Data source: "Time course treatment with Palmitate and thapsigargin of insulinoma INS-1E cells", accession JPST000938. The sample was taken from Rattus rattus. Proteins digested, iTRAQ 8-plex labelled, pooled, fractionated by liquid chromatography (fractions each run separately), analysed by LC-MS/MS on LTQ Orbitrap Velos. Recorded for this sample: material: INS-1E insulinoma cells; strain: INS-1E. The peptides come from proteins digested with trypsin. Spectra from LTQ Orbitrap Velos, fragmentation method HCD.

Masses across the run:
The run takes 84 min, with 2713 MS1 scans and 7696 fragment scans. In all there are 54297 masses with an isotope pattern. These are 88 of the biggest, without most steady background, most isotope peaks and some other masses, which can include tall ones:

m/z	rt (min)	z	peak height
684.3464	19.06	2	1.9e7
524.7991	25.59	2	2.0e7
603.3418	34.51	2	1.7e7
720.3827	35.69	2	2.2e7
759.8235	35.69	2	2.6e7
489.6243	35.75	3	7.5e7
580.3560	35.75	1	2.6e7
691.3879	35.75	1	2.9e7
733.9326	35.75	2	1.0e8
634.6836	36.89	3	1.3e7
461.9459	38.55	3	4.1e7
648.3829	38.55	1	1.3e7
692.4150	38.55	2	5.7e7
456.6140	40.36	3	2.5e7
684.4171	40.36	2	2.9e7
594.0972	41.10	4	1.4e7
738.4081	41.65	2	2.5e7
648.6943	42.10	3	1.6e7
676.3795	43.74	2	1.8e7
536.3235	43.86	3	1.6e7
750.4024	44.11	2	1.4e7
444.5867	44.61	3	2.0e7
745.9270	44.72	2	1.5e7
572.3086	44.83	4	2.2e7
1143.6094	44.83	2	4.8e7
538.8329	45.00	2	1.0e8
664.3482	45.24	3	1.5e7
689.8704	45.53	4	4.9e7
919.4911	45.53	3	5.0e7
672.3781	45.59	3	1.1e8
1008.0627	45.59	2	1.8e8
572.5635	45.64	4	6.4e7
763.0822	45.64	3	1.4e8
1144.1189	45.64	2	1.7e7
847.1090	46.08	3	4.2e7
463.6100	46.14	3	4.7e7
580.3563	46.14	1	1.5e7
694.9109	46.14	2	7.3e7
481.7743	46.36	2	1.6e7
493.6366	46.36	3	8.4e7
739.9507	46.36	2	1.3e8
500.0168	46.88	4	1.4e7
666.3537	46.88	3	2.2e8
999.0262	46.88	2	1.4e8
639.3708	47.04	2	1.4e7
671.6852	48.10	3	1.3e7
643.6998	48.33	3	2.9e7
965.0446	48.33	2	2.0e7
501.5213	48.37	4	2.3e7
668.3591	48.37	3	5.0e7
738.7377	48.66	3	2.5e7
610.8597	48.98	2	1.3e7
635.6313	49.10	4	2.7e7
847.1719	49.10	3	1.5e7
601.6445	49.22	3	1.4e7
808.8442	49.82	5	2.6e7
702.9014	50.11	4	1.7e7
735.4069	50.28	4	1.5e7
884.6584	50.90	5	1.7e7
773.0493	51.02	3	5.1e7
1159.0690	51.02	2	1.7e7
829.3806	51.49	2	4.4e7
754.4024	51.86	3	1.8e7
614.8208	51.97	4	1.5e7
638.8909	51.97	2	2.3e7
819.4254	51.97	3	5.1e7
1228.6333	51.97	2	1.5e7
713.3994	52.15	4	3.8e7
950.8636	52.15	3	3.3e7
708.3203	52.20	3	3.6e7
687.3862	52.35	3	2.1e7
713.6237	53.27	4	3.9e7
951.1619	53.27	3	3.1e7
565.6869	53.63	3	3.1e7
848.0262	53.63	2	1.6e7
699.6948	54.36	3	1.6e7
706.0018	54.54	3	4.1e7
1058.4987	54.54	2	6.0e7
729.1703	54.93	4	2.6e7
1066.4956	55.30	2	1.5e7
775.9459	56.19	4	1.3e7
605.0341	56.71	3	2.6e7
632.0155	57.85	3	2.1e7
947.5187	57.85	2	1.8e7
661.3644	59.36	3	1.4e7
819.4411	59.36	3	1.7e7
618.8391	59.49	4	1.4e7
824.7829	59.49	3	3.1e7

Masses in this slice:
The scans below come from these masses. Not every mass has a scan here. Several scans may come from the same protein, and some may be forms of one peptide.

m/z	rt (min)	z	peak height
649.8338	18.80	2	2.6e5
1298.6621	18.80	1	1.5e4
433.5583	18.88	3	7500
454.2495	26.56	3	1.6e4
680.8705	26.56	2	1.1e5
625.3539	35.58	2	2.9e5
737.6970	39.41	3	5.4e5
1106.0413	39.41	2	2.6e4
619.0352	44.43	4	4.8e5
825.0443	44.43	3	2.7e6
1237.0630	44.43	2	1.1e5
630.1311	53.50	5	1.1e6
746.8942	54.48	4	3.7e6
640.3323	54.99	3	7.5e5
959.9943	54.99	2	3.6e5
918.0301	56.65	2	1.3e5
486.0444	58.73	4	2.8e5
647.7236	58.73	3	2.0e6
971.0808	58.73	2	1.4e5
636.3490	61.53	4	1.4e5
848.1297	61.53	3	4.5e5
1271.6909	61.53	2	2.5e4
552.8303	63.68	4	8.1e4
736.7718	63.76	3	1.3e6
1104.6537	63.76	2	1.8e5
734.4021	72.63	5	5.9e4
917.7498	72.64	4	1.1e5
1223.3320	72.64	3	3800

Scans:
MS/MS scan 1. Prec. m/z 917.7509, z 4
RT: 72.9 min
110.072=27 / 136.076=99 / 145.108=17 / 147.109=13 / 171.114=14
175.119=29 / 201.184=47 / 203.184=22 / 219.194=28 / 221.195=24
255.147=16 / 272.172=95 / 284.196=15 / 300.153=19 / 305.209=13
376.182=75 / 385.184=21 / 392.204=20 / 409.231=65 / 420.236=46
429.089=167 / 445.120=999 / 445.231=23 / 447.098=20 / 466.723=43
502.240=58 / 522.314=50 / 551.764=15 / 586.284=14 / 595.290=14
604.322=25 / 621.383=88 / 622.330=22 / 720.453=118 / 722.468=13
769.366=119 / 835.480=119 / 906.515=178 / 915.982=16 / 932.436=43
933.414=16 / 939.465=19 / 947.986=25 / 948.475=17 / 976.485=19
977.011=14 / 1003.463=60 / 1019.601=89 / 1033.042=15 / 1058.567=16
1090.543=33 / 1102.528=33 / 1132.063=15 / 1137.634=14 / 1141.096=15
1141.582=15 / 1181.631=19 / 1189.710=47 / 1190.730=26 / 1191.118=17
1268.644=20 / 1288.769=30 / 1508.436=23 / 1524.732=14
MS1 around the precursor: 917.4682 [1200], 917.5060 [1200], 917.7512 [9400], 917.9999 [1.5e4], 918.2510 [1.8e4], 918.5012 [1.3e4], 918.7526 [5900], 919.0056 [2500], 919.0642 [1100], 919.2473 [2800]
Explained peaks: 175.119 y1 +R; 272.172 y2 +P; 409.231 y3 +H; 522.314 y4 +L; 621.383 y5 +V; 720.453 y6 +V; 835.480 y7 +D; 906.515 y8 +A; 1019.601 y9 +L; 1189.710 y11 +GL; 1288.769 y12 +V; 420.236 b1 +[iTRAQ8plex]-D; 622.330 b3 +TT; 769.366 b4 +M[Oxidation]; 932.436 b5 +Y; 1003.463 b6 +A; 1102.528 b7 +V; 947.986 b12^2; 976.485 b13^2 +G; 1033.042 b14^2 +L; 1090.543 b15^2 +D; 1141.096 b16^2 +T; 1268.644 b19^2 +VVG; 255.147 y2-NH3; 392.204 y3-NH3; 604.322 b3-H2O; 939.465 b12-NH3^2; 1132.063 b16-H2O^2; 171.114 internal AV; 284.196 internal GLL; 300.153 internal LAD; 110.072 imm. H; 136.076 imm. Y; 305.209 intact tag; 948.475 b12^2+i; 1141.582 b16^2+i; 1190.730 y11+i
Sequences that fit:
1) [iTRAQ8plex]-DTTM[Oxidation]YAVSADSK[iTRAQ8plex]GLDTVVGLLADVVLHPR [secure, 99%]
Source protein: Mitochondrial-processing peptidase subunit alpha (Pmpca, P20069, Rattus norvegicus)

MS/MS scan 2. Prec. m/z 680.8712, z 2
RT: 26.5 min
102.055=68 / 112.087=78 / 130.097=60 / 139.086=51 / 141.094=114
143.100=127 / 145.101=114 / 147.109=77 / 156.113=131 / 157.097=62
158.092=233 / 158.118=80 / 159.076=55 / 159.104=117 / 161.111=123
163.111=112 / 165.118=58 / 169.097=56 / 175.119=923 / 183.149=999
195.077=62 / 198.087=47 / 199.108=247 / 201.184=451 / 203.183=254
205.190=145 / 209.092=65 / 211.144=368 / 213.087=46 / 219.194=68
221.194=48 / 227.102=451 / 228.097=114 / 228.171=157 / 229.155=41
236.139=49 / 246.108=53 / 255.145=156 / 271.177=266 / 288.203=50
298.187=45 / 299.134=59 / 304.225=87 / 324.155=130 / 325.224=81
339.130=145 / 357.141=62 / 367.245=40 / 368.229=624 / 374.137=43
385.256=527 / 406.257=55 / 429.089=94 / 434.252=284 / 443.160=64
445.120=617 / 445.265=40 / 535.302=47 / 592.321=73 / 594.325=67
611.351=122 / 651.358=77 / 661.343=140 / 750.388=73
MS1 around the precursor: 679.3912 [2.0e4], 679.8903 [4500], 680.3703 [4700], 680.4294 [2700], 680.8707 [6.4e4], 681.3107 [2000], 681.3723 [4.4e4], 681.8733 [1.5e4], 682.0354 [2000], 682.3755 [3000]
Explained peaks: 175.119 y1 +R; 288.203 y2 +I; 385.256 y3 +P; 611.351 y5 +PE; 434.252 b1 +[iTRAQ8plex]-E; 535.302 b2 +T; 592.321 b3 +G; 750.388 b5 +SA; 158.092 y1-NH3; 271.177 y2-NH3; 367.245 y3-H2O; 368.229 y3-NH3; 594.325 y5-NH3; 661.343 b4-H2O; 406.257 a1; 228.097 internal TGS-H2O; 246.108 internal TGS; 324.155 internal PEP; 102.055 imm. E; 112.087 imm. R-NH3
Sequences that fit:
1) [iTRAQ8plex]-ETGSAPEPIR [secure, 99%]
Source protein: Inositol-trisphosphate 3-kinase B (Itpkb, P42335, Rattus norvegicus)

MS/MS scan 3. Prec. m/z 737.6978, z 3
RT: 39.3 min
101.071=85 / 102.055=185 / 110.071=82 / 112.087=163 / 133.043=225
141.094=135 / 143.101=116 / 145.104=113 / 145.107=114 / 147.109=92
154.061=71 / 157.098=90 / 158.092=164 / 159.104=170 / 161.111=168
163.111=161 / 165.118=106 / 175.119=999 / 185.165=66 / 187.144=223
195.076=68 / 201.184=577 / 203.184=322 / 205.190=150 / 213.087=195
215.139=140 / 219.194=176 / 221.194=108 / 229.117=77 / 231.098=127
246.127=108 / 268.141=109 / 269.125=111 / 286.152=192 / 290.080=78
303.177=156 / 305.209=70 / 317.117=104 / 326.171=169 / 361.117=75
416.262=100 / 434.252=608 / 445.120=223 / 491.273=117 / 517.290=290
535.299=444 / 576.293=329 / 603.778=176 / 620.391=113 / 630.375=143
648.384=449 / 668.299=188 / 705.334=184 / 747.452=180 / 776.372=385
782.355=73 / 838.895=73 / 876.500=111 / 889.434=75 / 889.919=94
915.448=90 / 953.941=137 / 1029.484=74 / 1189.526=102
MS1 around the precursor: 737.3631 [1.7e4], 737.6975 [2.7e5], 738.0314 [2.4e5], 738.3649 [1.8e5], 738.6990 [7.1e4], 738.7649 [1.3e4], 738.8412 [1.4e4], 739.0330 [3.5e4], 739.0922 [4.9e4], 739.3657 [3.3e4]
Explained peaks: 175.119 y1 +R; 303.177 y2 +Q; 416.262 y3 +I; 576.293 y4 +C[Carbamidomethyl]; 705.334 y5 +E; 776.372 y6 +A; 603.778 y9^2 +C[Carbamidomethyl]NR; 668.299 y10^2 +E; 782.355 y12^2 +VE; 838.895 y13^2 +L; 434.252 b1 +[iTRAQ8plex]-E; 535.299 b2 +T; 648.384 b3 +L; 747.452 b4 +V; 876.500 b5 +E; 158.092 y1-NH3; 286.152 y2-NH3; 915.448 y7-NH3; 1029.484 y8-NH3; 1189.526 y9-NH3; 517.290 b2-H2O; 630.375 b3-H2O; 620.391 a3; 187.144 internal TL-CO; 215.139 internal TL; 229.117 internal VE; 290.080 internal EC[Carbamidomethyl]; 361.117 internal AEC[Carbamidomethyl]; 101.071 imm. Q; 102.055 imm. E; 112.087 imm. R-NH3; 133.043 imm. C(cam); 305.209 intact tag
Sequences that fit:
1) [iTRAQ8plex]-ETLVEEC[Carbamidomethyl]NRAEC[Carbamidomethyl]IQR [secure, 99%]
Source protein: Hepatocyte nuclear factor 1-alpha (Hnf1a, P15257, Rattus norvegicus)

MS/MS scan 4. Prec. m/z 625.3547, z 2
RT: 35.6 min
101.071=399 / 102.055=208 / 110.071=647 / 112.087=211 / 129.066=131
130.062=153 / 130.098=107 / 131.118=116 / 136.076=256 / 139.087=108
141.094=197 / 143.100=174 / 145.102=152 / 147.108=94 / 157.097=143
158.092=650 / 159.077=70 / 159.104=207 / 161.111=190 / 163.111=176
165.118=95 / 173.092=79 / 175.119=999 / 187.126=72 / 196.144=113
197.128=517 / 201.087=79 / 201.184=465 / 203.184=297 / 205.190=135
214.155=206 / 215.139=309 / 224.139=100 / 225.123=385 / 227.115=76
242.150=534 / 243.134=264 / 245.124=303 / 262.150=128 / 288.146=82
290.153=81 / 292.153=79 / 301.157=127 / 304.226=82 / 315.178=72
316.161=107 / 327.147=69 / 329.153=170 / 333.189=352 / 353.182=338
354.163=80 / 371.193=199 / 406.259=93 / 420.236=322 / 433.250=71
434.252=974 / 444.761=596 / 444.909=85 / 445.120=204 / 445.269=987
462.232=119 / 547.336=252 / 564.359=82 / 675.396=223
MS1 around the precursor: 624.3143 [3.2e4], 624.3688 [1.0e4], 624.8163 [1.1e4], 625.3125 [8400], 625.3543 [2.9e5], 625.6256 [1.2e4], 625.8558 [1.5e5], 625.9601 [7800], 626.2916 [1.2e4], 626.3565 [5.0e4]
Explained peaks: 175.119 y1 +R; 262.150 y2 +S; 333.189 y3 +A; 462.232 y4 +E; 434.252 b1 +[iTRAQ8plex]-E; 547.336 b2 +L; 675.396 b3 +Q; 158.092 y1-NH3; 245.124 y2-NH3; 315.178 y3-H2O; 316.161 y3-NH3; 406.259 a1; 353.182 internal QIE-H2O; 371.193 internal QIE; 101.071 imm. Q; 102.055 imm. E; 112.087 imm. R-NH3
Sequences that fit:
1) [iTRAQ8plex]-ELQIEASR [secure, 99%]
Source protein: Pericentrin (Pcnt, A0ABK0LT86, Rattus norvegicus)

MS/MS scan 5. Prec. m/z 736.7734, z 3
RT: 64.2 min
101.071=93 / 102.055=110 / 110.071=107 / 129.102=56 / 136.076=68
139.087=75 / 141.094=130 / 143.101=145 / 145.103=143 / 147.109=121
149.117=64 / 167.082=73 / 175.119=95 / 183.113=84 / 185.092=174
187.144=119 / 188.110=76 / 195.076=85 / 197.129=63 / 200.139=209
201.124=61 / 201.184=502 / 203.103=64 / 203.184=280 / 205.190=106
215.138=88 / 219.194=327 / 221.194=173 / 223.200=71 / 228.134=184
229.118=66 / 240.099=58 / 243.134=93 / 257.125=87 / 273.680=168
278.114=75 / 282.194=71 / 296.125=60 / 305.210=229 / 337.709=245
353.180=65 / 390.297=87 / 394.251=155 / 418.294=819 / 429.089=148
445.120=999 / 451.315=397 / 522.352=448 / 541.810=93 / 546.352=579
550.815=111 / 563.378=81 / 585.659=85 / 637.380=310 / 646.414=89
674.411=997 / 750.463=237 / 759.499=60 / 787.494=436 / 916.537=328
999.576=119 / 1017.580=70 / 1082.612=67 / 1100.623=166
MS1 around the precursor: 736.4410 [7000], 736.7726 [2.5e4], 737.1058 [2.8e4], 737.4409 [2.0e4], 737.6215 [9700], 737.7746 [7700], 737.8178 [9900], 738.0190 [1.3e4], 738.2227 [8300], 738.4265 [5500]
Explained peaks: 451.315 y1 +K[iTRAQ8plex]; 522.352 y2 +A; 637.380 y3 +D; 750.463 y4 +L; 418.294 b1 +[iTRAQ8plex]-I; 546.352 b2 +Q; 674.411 b3 +Q; 787.494 b4 +I; 916.537 b5 +E; 1017.580 b6 +T; 999.576 b6-H2O; 1100.623 b7-H2O; 390.297 a1; 646.414 a3; 759.499 a4; 185.092 internal TT-H2O; 187.144 internal TL-CO; 197.129 internal TL-H2O; 200.139 internal LN-CO; 201.124 internal LD-CO; 203.103 internal TT; 215.138 internal TL; 228.134 internal LN; 229.118 internal LD; 243.134 internal IE; 257.125 internal QQ; 101.071 imm. Q; 102.055 imm. E; 305.210 intact tag
Sequences that fit:
1) [iTRAQ8plex]-IQQIETTLNILDAK[iTRAQ8plex] [secure, 99%]
Source protein: WASH complex subunit 3 (Washc3, D3ZKX1, Rattus norvegicus)

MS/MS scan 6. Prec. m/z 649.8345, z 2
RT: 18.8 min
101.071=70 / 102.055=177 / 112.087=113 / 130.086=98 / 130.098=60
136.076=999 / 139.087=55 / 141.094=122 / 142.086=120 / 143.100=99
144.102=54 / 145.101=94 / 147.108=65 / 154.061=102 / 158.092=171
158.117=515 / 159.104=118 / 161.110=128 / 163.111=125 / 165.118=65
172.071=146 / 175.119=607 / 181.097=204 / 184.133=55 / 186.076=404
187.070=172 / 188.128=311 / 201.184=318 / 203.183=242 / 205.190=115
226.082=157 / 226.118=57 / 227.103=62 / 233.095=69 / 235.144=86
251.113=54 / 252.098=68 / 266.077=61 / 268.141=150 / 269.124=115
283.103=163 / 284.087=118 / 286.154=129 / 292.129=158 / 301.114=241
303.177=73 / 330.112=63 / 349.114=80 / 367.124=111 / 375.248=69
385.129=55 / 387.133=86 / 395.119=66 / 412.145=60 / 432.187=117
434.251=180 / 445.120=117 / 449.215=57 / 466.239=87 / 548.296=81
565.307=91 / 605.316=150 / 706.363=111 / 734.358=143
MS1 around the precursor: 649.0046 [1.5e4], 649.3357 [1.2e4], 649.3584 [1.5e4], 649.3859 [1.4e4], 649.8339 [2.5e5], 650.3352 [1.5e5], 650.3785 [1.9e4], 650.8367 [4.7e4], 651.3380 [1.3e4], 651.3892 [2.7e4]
Explained peaks: 175.119 y1 +R; 303.177 y2 +Q; 466.239 y3 +Y; 565.307 y4 +V; 434.251 b1 +[iTRAQ8plex]-E; 548.296 b2 +N; 605.316 b3 +G; 734.358 b4 +E; 158.092 y1-NH3; 449.215 y3-NH3; 706.363 a4; 283.103 internal NGE-H2O; 301.114 internal NGE; 101.071 imm. Q; 102.055 imm. E; 112.087 imm. R-NH3; 136.076 imm. Y
Sequences that fit:
1) [iTRAQ8plex]-ENGEVYQR [secure, 99%]
Source protein: Zinc transporter ZIP11 (Slc39a11, Q6P6S2, Rattus norvegicus)

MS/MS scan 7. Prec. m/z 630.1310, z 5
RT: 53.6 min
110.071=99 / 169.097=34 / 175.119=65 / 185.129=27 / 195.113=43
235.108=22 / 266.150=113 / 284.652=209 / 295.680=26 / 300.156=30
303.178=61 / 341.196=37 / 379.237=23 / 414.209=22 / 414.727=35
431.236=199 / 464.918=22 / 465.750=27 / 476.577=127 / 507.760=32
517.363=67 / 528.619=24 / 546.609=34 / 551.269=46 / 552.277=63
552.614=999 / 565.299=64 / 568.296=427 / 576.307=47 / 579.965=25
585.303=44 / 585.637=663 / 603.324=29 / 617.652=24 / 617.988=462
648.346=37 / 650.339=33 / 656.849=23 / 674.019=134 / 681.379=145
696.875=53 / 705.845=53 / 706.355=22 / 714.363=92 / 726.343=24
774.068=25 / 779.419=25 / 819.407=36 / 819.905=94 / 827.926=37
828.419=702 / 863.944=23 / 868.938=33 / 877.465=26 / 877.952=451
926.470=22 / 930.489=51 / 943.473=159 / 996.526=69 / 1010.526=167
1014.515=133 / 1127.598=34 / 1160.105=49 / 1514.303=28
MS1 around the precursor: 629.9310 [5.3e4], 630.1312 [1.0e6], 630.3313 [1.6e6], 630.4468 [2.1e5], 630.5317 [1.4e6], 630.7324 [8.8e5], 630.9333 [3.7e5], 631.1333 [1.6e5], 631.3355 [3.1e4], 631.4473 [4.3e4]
Explained peaks: 175.119 y1 +R; 303.178 y2 +Q; 431.236 y3 +Q; 568.296 y4 +H; 284.652 y4^2; 681.379 y5 +I; 341.196 y5^2; 414.727 y6^2 +F; 943.473 y7 +D; 1014.515 y8 +A; 507.760 y8^2; 1127.598 y9 +L; 648.346 y11^2 +PA; 696.875 y12^2 +P; 464.918 y12^3; 295.680 b2^2 +[iTRAQ8plex]-ER; 930.489 b5 +PQD; 465.750 b5^2; 656.849 b8^2 +RPE; 714.363 b9^2 +D; 476.577 b9^3; 552.614 b11^3 +LD; 877.952 b12^2 +V; 585.637 b12^3; 617.988 b13^3 +P; 650.339 b14^3 +P; 1010.526 b15^2 +A; 674.019 b15^3; 1160.105 b18^2 +LAD; 414.209 y3-NH3; 551.269 y4-NH3; 705.845 b9-NH3^2; 819.407 b11-H2O^2; 819.905 b11-NH3^2; 169.097 internal PA; 185.129 internal AL; 195.113 internal PP; 266.150 internal PPA; 300.156 internal LAD; 379.237 internal PPAL; 565.299 internal PPALAD; 110.071 imm. H; 706.355 b9-NH3^2+i
Sequences that fit:
1) [iTRAQ8plex]-ERPQDRPEDLDVPPALADFIHQQR [secure, 99%]
Source protein: Exosome complex component 10 (Exosc10, D4A1X2, Rattus norvegicus)

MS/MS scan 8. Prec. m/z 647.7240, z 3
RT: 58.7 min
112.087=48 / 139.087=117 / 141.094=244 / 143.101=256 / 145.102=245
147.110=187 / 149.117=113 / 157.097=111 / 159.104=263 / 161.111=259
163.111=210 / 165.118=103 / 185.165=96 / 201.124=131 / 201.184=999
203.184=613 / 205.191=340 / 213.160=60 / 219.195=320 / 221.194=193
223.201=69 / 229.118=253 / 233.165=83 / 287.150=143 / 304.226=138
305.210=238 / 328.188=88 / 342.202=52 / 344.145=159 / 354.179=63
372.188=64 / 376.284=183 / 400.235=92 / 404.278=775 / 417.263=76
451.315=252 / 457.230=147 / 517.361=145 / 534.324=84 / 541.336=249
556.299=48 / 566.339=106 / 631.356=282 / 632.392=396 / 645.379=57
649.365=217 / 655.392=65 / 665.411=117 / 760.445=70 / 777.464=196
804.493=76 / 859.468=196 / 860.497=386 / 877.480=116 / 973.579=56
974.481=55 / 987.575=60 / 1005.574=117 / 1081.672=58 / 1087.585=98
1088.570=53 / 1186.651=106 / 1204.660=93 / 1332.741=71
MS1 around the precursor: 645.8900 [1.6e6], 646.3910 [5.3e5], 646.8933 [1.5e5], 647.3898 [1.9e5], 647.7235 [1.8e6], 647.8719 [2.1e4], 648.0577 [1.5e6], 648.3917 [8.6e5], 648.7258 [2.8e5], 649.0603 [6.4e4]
Explained peaks: 451.315 y1 +K[iTRAQ8plex]; 566.339 y2 +D; 665.411 y3 +V; 1081.672 y6 +LFR; 541.336 y6^2; 655.392 y8^2 +LD; 404.278 b1 +[iTRAQ8plex]-V; 517.361 b2 +L; 632.392 b3 +D; 860.497 b5 +LD; 973.579 b6 +L; 804.493 y4-NH3; 760.445 y10-H2O^2; 376.284 a1; 342.202 internal LDL; 344.145 internal DLD; 417.263 internal LFR; 457.230 internal LDLD; 112.087 imm. R-NH3; 305.210 intact tag
Sequences that fit:
1) [iTRAQ8plex]-VLDLDLFRVDK[iTRAQ8plex] [secure, 99%]
Source protein: Serine--tRNA ligase, cytoplasmic (Sars1, Q6P799, Rattus norvegicus)

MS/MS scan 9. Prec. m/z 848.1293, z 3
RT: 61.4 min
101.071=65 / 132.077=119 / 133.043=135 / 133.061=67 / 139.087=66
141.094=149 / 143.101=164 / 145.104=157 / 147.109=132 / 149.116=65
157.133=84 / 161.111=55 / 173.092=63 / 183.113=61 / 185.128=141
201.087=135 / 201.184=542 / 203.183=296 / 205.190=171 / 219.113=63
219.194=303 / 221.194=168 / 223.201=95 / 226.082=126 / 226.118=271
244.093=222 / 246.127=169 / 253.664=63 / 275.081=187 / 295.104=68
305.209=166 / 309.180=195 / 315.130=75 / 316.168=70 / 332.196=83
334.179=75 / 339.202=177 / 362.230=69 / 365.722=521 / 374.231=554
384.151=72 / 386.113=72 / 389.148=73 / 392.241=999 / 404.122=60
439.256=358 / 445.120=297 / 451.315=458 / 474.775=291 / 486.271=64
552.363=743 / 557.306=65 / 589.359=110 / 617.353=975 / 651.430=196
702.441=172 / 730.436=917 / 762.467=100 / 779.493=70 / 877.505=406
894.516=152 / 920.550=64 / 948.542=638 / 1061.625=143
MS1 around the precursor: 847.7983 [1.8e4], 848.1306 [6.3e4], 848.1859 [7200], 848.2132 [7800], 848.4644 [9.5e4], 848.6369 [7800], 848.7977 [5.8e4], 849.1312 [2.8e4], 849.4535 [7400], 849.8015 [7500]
Explained peaks: 451.315 y1 +K[iTRAQ8plex]; 552.363 y2 +T; 651.430 y3 +V; 779.493 y4 +Q; 894.516 y5 +D; 392.241 b1 +[iTRAQ8plex]-S; 617.353 b3 +PQ; 730.436 b4 +L; 877.505 b5 +F; 948.542 b6 +A; 1061.625 b7 +L; 762.467 y4-NH3; 589.359 a3; 702.441 a4; 920.550 a6; 157.133 internal AL-CO; 173.092 internal AE-CO; 185.128 internal AL; 201.087 internal AE; 219.113 internal FA; 226.082 internal EN-H2O; 226.118 internal PQ; 244.093 internal EN; 275.081 internal NC[Carbamidomethyl]; 315.130 internal AEN; 332.196 internal LFA; 339.202 internal PQL; 386.113 internal ENC[Carbamidomethyl]-H2O; 389.148 internal C[Carbamidomethyl]ID; 404.122 internal ENC[Carbamidomethyl]; 486.271 internal PQLF; 557.306 internal PQLFA; 101.071 imm. Q; 133.043 imm. C(cam); 305.209 intact tag
Sequences that fit:
1) [iTRAQ8plex]-SPQLFALAENC[Carbamidomethyl]IDQVTK[iTRAQ8plex] [secure, 99%]
Source protein: Tetratricopeptide repeat protein 27 (Ttc27, D3ZTG2, Rattus norvegicus)

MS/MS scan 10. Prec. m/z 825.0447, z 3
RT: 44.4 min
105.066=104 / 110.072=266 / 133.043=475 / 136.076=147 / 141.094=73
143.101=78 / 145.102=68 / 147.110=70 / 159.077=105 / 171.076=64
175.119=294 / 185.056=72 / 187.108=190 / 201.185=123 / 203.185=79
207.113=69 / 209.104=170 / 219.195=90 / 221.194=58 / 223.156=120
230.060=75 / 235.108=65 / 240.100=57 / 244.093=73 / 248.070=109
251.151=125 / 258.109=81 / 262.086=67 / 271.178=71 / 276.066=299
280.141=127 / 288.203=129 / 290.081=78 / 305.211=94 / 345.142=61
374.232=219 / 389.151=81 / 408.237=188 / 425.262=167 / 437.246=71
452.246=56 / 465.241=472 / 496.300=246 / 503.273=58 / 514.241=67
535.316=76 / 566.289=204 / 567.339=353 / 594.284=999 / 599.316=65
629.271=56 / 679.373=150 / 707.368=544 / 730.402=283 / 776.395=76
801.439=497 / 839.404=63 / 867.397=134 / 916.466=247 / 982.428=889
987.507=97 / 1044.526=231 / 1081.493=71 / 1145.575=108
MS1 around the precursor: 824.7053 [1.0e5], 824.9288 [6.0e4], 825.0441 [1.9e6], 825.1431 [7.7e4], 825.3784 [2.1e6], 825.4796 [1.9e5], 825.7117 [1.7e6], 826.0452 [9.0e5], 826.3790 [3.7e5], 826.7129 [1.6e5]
Explained peaks: 175.119 y1 +R; 288.203 y2 +I; 425.262 y3 +H; 496.300 y4 +A; 567.339 y5 +A; 730.402 y6 +Y; 801.439 y7 +A; 916.466 y8 +D; 987.507 y9 +A; 1044.526 y10 +G; 1145.575 y11 +T; 465.241 b1 +[iTRAQ8plex]-C[Carbamidomethyl]; 594.284 b2 +E; 707.368 b3 +L; 867.397 b4 +C[Carbamidomethyl]; 982.428 b5 +D; 1081.493 b6 +V; 271.178 y2-NH3; 408.237 y3-NH3; 437.246 a1; 566.289 a2; 679.373 a3; 839.404 a4; 159.077 internal TG; 187.108 internal VS; 207.113 internal AY-CO; 209.104 internal AH; 223.156 internal HI-CO; 230.060 internal SC[Carbamidomethyl]-H2O; 235.108 internal AY; 244.093 internal GAD; 248.070 internal SC[Carbamidomethyl]; 251.151 internal HI; 258.109 internal ADA; 262.086 internal C[Carbamidomethyl]T; 276.066 internal C[Carbamidomethyl]D; 280.141 internal AAH; 345.142 internal TGAD; 389.151 internal LC[Carbamidomethyl]D; 110.072 imm. H; 133.043 imm. C(cam); 136.076 imm. Y; 305.211 intact tag
Sequences that fit:
1) [iTRAQ8plex]-C[Carbamidomethyl]ELC[Carbamidomethyl]DVSC[Carbamidomethyl]TGADAYAAHIR [secure, 99%]
Source protein: Zinc finger RNA-binding protein (Zfr, A0A8L2RAI7, Rattus norvegicus)

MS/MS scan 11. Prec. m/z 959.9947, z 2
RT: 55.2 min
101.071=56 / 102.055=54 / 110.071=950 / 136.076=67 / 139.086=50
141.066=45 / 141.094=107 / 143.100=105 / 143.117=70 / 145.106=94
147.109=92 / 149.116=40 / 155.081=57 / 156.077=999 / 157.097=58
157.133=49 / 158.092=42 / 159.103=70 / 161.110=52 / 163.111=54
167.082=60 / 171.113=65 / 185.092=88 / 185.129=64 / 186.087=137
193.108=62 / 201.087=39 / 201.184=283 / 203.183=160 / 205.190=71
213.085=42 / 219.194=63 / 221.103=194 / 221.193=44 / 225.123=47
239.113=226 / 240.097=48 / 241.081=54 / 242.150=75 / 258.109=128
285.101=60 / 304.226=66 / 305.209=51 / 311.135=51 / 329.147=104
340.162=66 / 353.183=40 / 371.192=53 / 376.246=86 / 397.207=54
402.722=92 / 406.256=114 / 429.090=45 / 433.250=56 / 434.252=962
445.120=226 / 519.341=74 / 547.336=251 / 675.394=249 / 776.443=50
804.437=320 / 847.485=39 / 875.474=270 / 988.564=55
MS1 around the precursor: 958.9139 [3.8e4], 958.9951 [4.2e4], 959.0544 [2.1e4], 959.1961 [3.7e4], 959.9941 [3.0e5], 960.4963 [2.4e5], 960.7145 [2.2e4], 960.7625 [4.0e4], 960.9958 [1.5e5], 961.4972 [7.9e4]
Explained peaks: 156.077 y1 +H; 434.252 b1 +[iTRAQ8plex]-E; 547.336 b2 +I; 675.394 b3 +Q; 804.437 b4 +E; 875.474 b5 +A; 988.564 b6 +I; 239.113 y2-CH4SO; 285.101 y2-H2O; 340.162 y3-CH4SO; 406.256 a1; 519.341 a2; 776.443 a4; 847.485 a5; 143.117 internal AV-CO; 157.133 internal AI-CO; 158.092 internal AN-CO; 171.113 internal AV; 185.129 internal AI; 186.087 internal AN; 201.087 internal EA; 240.097 internal QE-H2O; 242.150 internal IQ; 258.109 internal QE; 311.135 internal QEA-H2O; 329.147 internal QEA; 353.183 internal IQE-H2O; 371.192 internal IQE; 101.071 imm. Q; 102.055 imm. E; 110.071 imm. H; 305.209 intact tag
Sequences that fit:
1) [iTRAQ8plex]-EIQEAIAVANATTM[Oxidation]H [secure, 99%]
Source protein: Glutamine-rich 1 (Qrich1, A0A8I6AW46, Rattus norvegicus)

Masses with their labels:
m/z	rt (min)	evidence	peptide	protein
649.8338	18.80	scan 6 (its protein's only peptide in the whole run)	[iTRAQ8plex]-ENGEVYQR	Slc39a11 (rests on one peptide)
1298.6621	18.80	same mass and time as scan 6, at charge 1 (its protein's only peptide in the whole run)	[iTRAQ8plex]-ENGEVYQR	Slc39a11 (rests on one peptide)
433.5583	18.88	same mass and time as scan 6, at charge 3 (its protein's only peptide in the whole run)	[iTRAQ8plex]-ENGEVYQR	Slc39a11 (rests on one peptide)
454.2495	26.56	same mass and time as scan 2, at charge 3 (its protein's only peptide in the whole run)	[iTRAQ8plex]-ETGSAPEPIR	Itpkb (rests on one peptide)
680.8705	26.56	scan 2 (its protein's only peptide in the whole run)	[iTRAQ8plex]-ETGSAPEPIR	Itpkb (rests on one peptide)
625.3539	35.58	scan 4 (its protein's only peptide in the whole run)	[iTRAQ8plex]-ELQIEASR	Pcnt (rests on one peptide)
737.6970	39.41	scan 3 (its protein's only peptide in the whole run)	[iTRAQ8plex]-ETLVEEC[Carbamidomethyl]NRAEC[Carbamidomethyl]IQR	Hnf1a (rests on one peptide)
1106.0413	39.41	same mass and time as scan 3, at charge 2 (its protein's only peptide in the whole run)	[iTRAQ8plex]-ETLVEEC[Carbamidomethyl]NRAEC[Carbamidomethyl]IQR	Hnf1a (rests on one peptide)
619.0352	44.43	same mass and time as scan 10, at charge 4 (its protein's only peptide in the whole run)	[iTRAQ8plex]-C[Carbamidomethyl]ELC[Carbamidomethyl]DVSC[Carbamidomethyl]TGADAYAAHIR	Zfr (rests on one peptide)
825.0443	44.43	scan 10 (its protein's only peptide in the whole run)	[iTRAQ8plex]-C[Carbamidomethyl]ELC[Carbamidomethyl]DVSC[Carbamidomethyl]TGADAYAAHIR	Zfr (rests on one peptide)
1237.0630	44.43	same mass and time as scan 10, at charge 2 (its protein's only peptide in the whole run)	[iTRAQ8plex]-C[Carbamidomethyl]ELC[Carbamidomethyl]DVSC[Carbamidomethyl]TGADAYAAHIR	Zfr (rests on one peptide)
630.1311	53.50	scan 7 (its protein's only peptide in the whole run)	[iTRAQ8plex]-ERPQDRPEDLDVPPALADFIHQQR	Exosc10 (rests on one peptide)
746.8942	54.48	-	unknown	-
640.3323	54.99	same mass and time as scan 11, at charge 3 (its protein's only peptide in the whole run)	[iTRAQ8plex]-EIQEAIAVANATTM[Oxidation]H	Qrich1 (rests on one peptide)
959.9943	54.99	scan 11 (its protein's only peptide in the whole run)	[iTRAQ8plex]-EIQEAIAVANATTM[Oxidation]H	Qrich1 (rests on one peptide)
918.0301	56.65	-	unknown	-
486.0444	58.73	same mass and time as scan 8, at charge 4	[iTRAQ8plex]-VLDLDLFRVDK[iTRAQ8plex]	Sars1
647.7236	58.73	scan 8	[iTRAQ8plex]-VLDLDLFRVDK[iTRAQ8plex]	Sars1
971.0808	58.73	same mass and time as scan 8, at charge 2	[iTRAQ8plex]-VLDLDLFRVDK[iTRAQ8plex]	Sars1
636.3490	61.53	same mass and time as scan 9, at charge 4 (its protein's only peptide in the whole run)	[iTRAQ8plex]-SPQLFALAENC[Carbamidomethyl]IDQVTK[iTRAQ8plex]	Ttc27 (rests on one peptide)
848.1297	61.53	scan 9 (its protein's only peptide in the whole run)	[iTRAQ8plex]-SPQLFALAENC[Carbamidomethyl]IDQVTK[iTRAQ8plex]	Ttc27 (rests on one peptide)
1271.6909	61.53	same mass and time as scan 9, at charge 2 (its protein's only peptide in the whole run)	[iTRAQ8plex]-SPQLFALAENC[Carbamidomethyl]IDQVTK[iTRAQ8plex]	Ttc27 (rests on one peptide)
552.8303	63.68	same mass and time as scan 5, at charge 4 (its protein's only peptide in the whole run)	[iTRAQ8plex]-IQQIETTLNILDAK[iTRAQ8plex]	Washc3 (rests on one peptide)
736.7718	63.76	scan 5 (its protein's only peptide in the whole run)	[iTRAQ8plex]-IQQIETTLNILDAK[iTRAQ8plex]	Washc3 (rests on one peptide)
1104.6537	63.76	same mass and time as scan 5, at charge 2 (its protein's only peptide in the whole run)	[iTRAQ8plex]-IQQIETTLNILDAK[iTRAQ8plex]	Washc3 (rests on one peptide)
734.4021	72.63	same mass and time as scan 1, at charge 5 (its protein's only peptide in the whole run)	[iTRAQ8plex]-DTTM[Oxidation]YAVSADSK[iTRAQ8plex]GLDTVVGLLADVVLHPR	Pmpca (rests on one peptide)
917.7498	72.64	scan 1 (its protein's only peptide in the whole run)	[iTRAQ8plex]-DTTM[Oxidation]YAVSADSK[iTRAQ8plex]GLDTVVGLLADVVLHPR	Pmpca (rests on one peptide)
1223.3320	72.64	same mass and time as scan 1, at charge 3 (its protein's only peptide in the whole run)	[iTRAQ8plex]-DTTM[Oxidation]YAVSADSK[iTRAQ8plex]GLDTVVGLLADVVLHPR	Pmpca (rests on one peptide)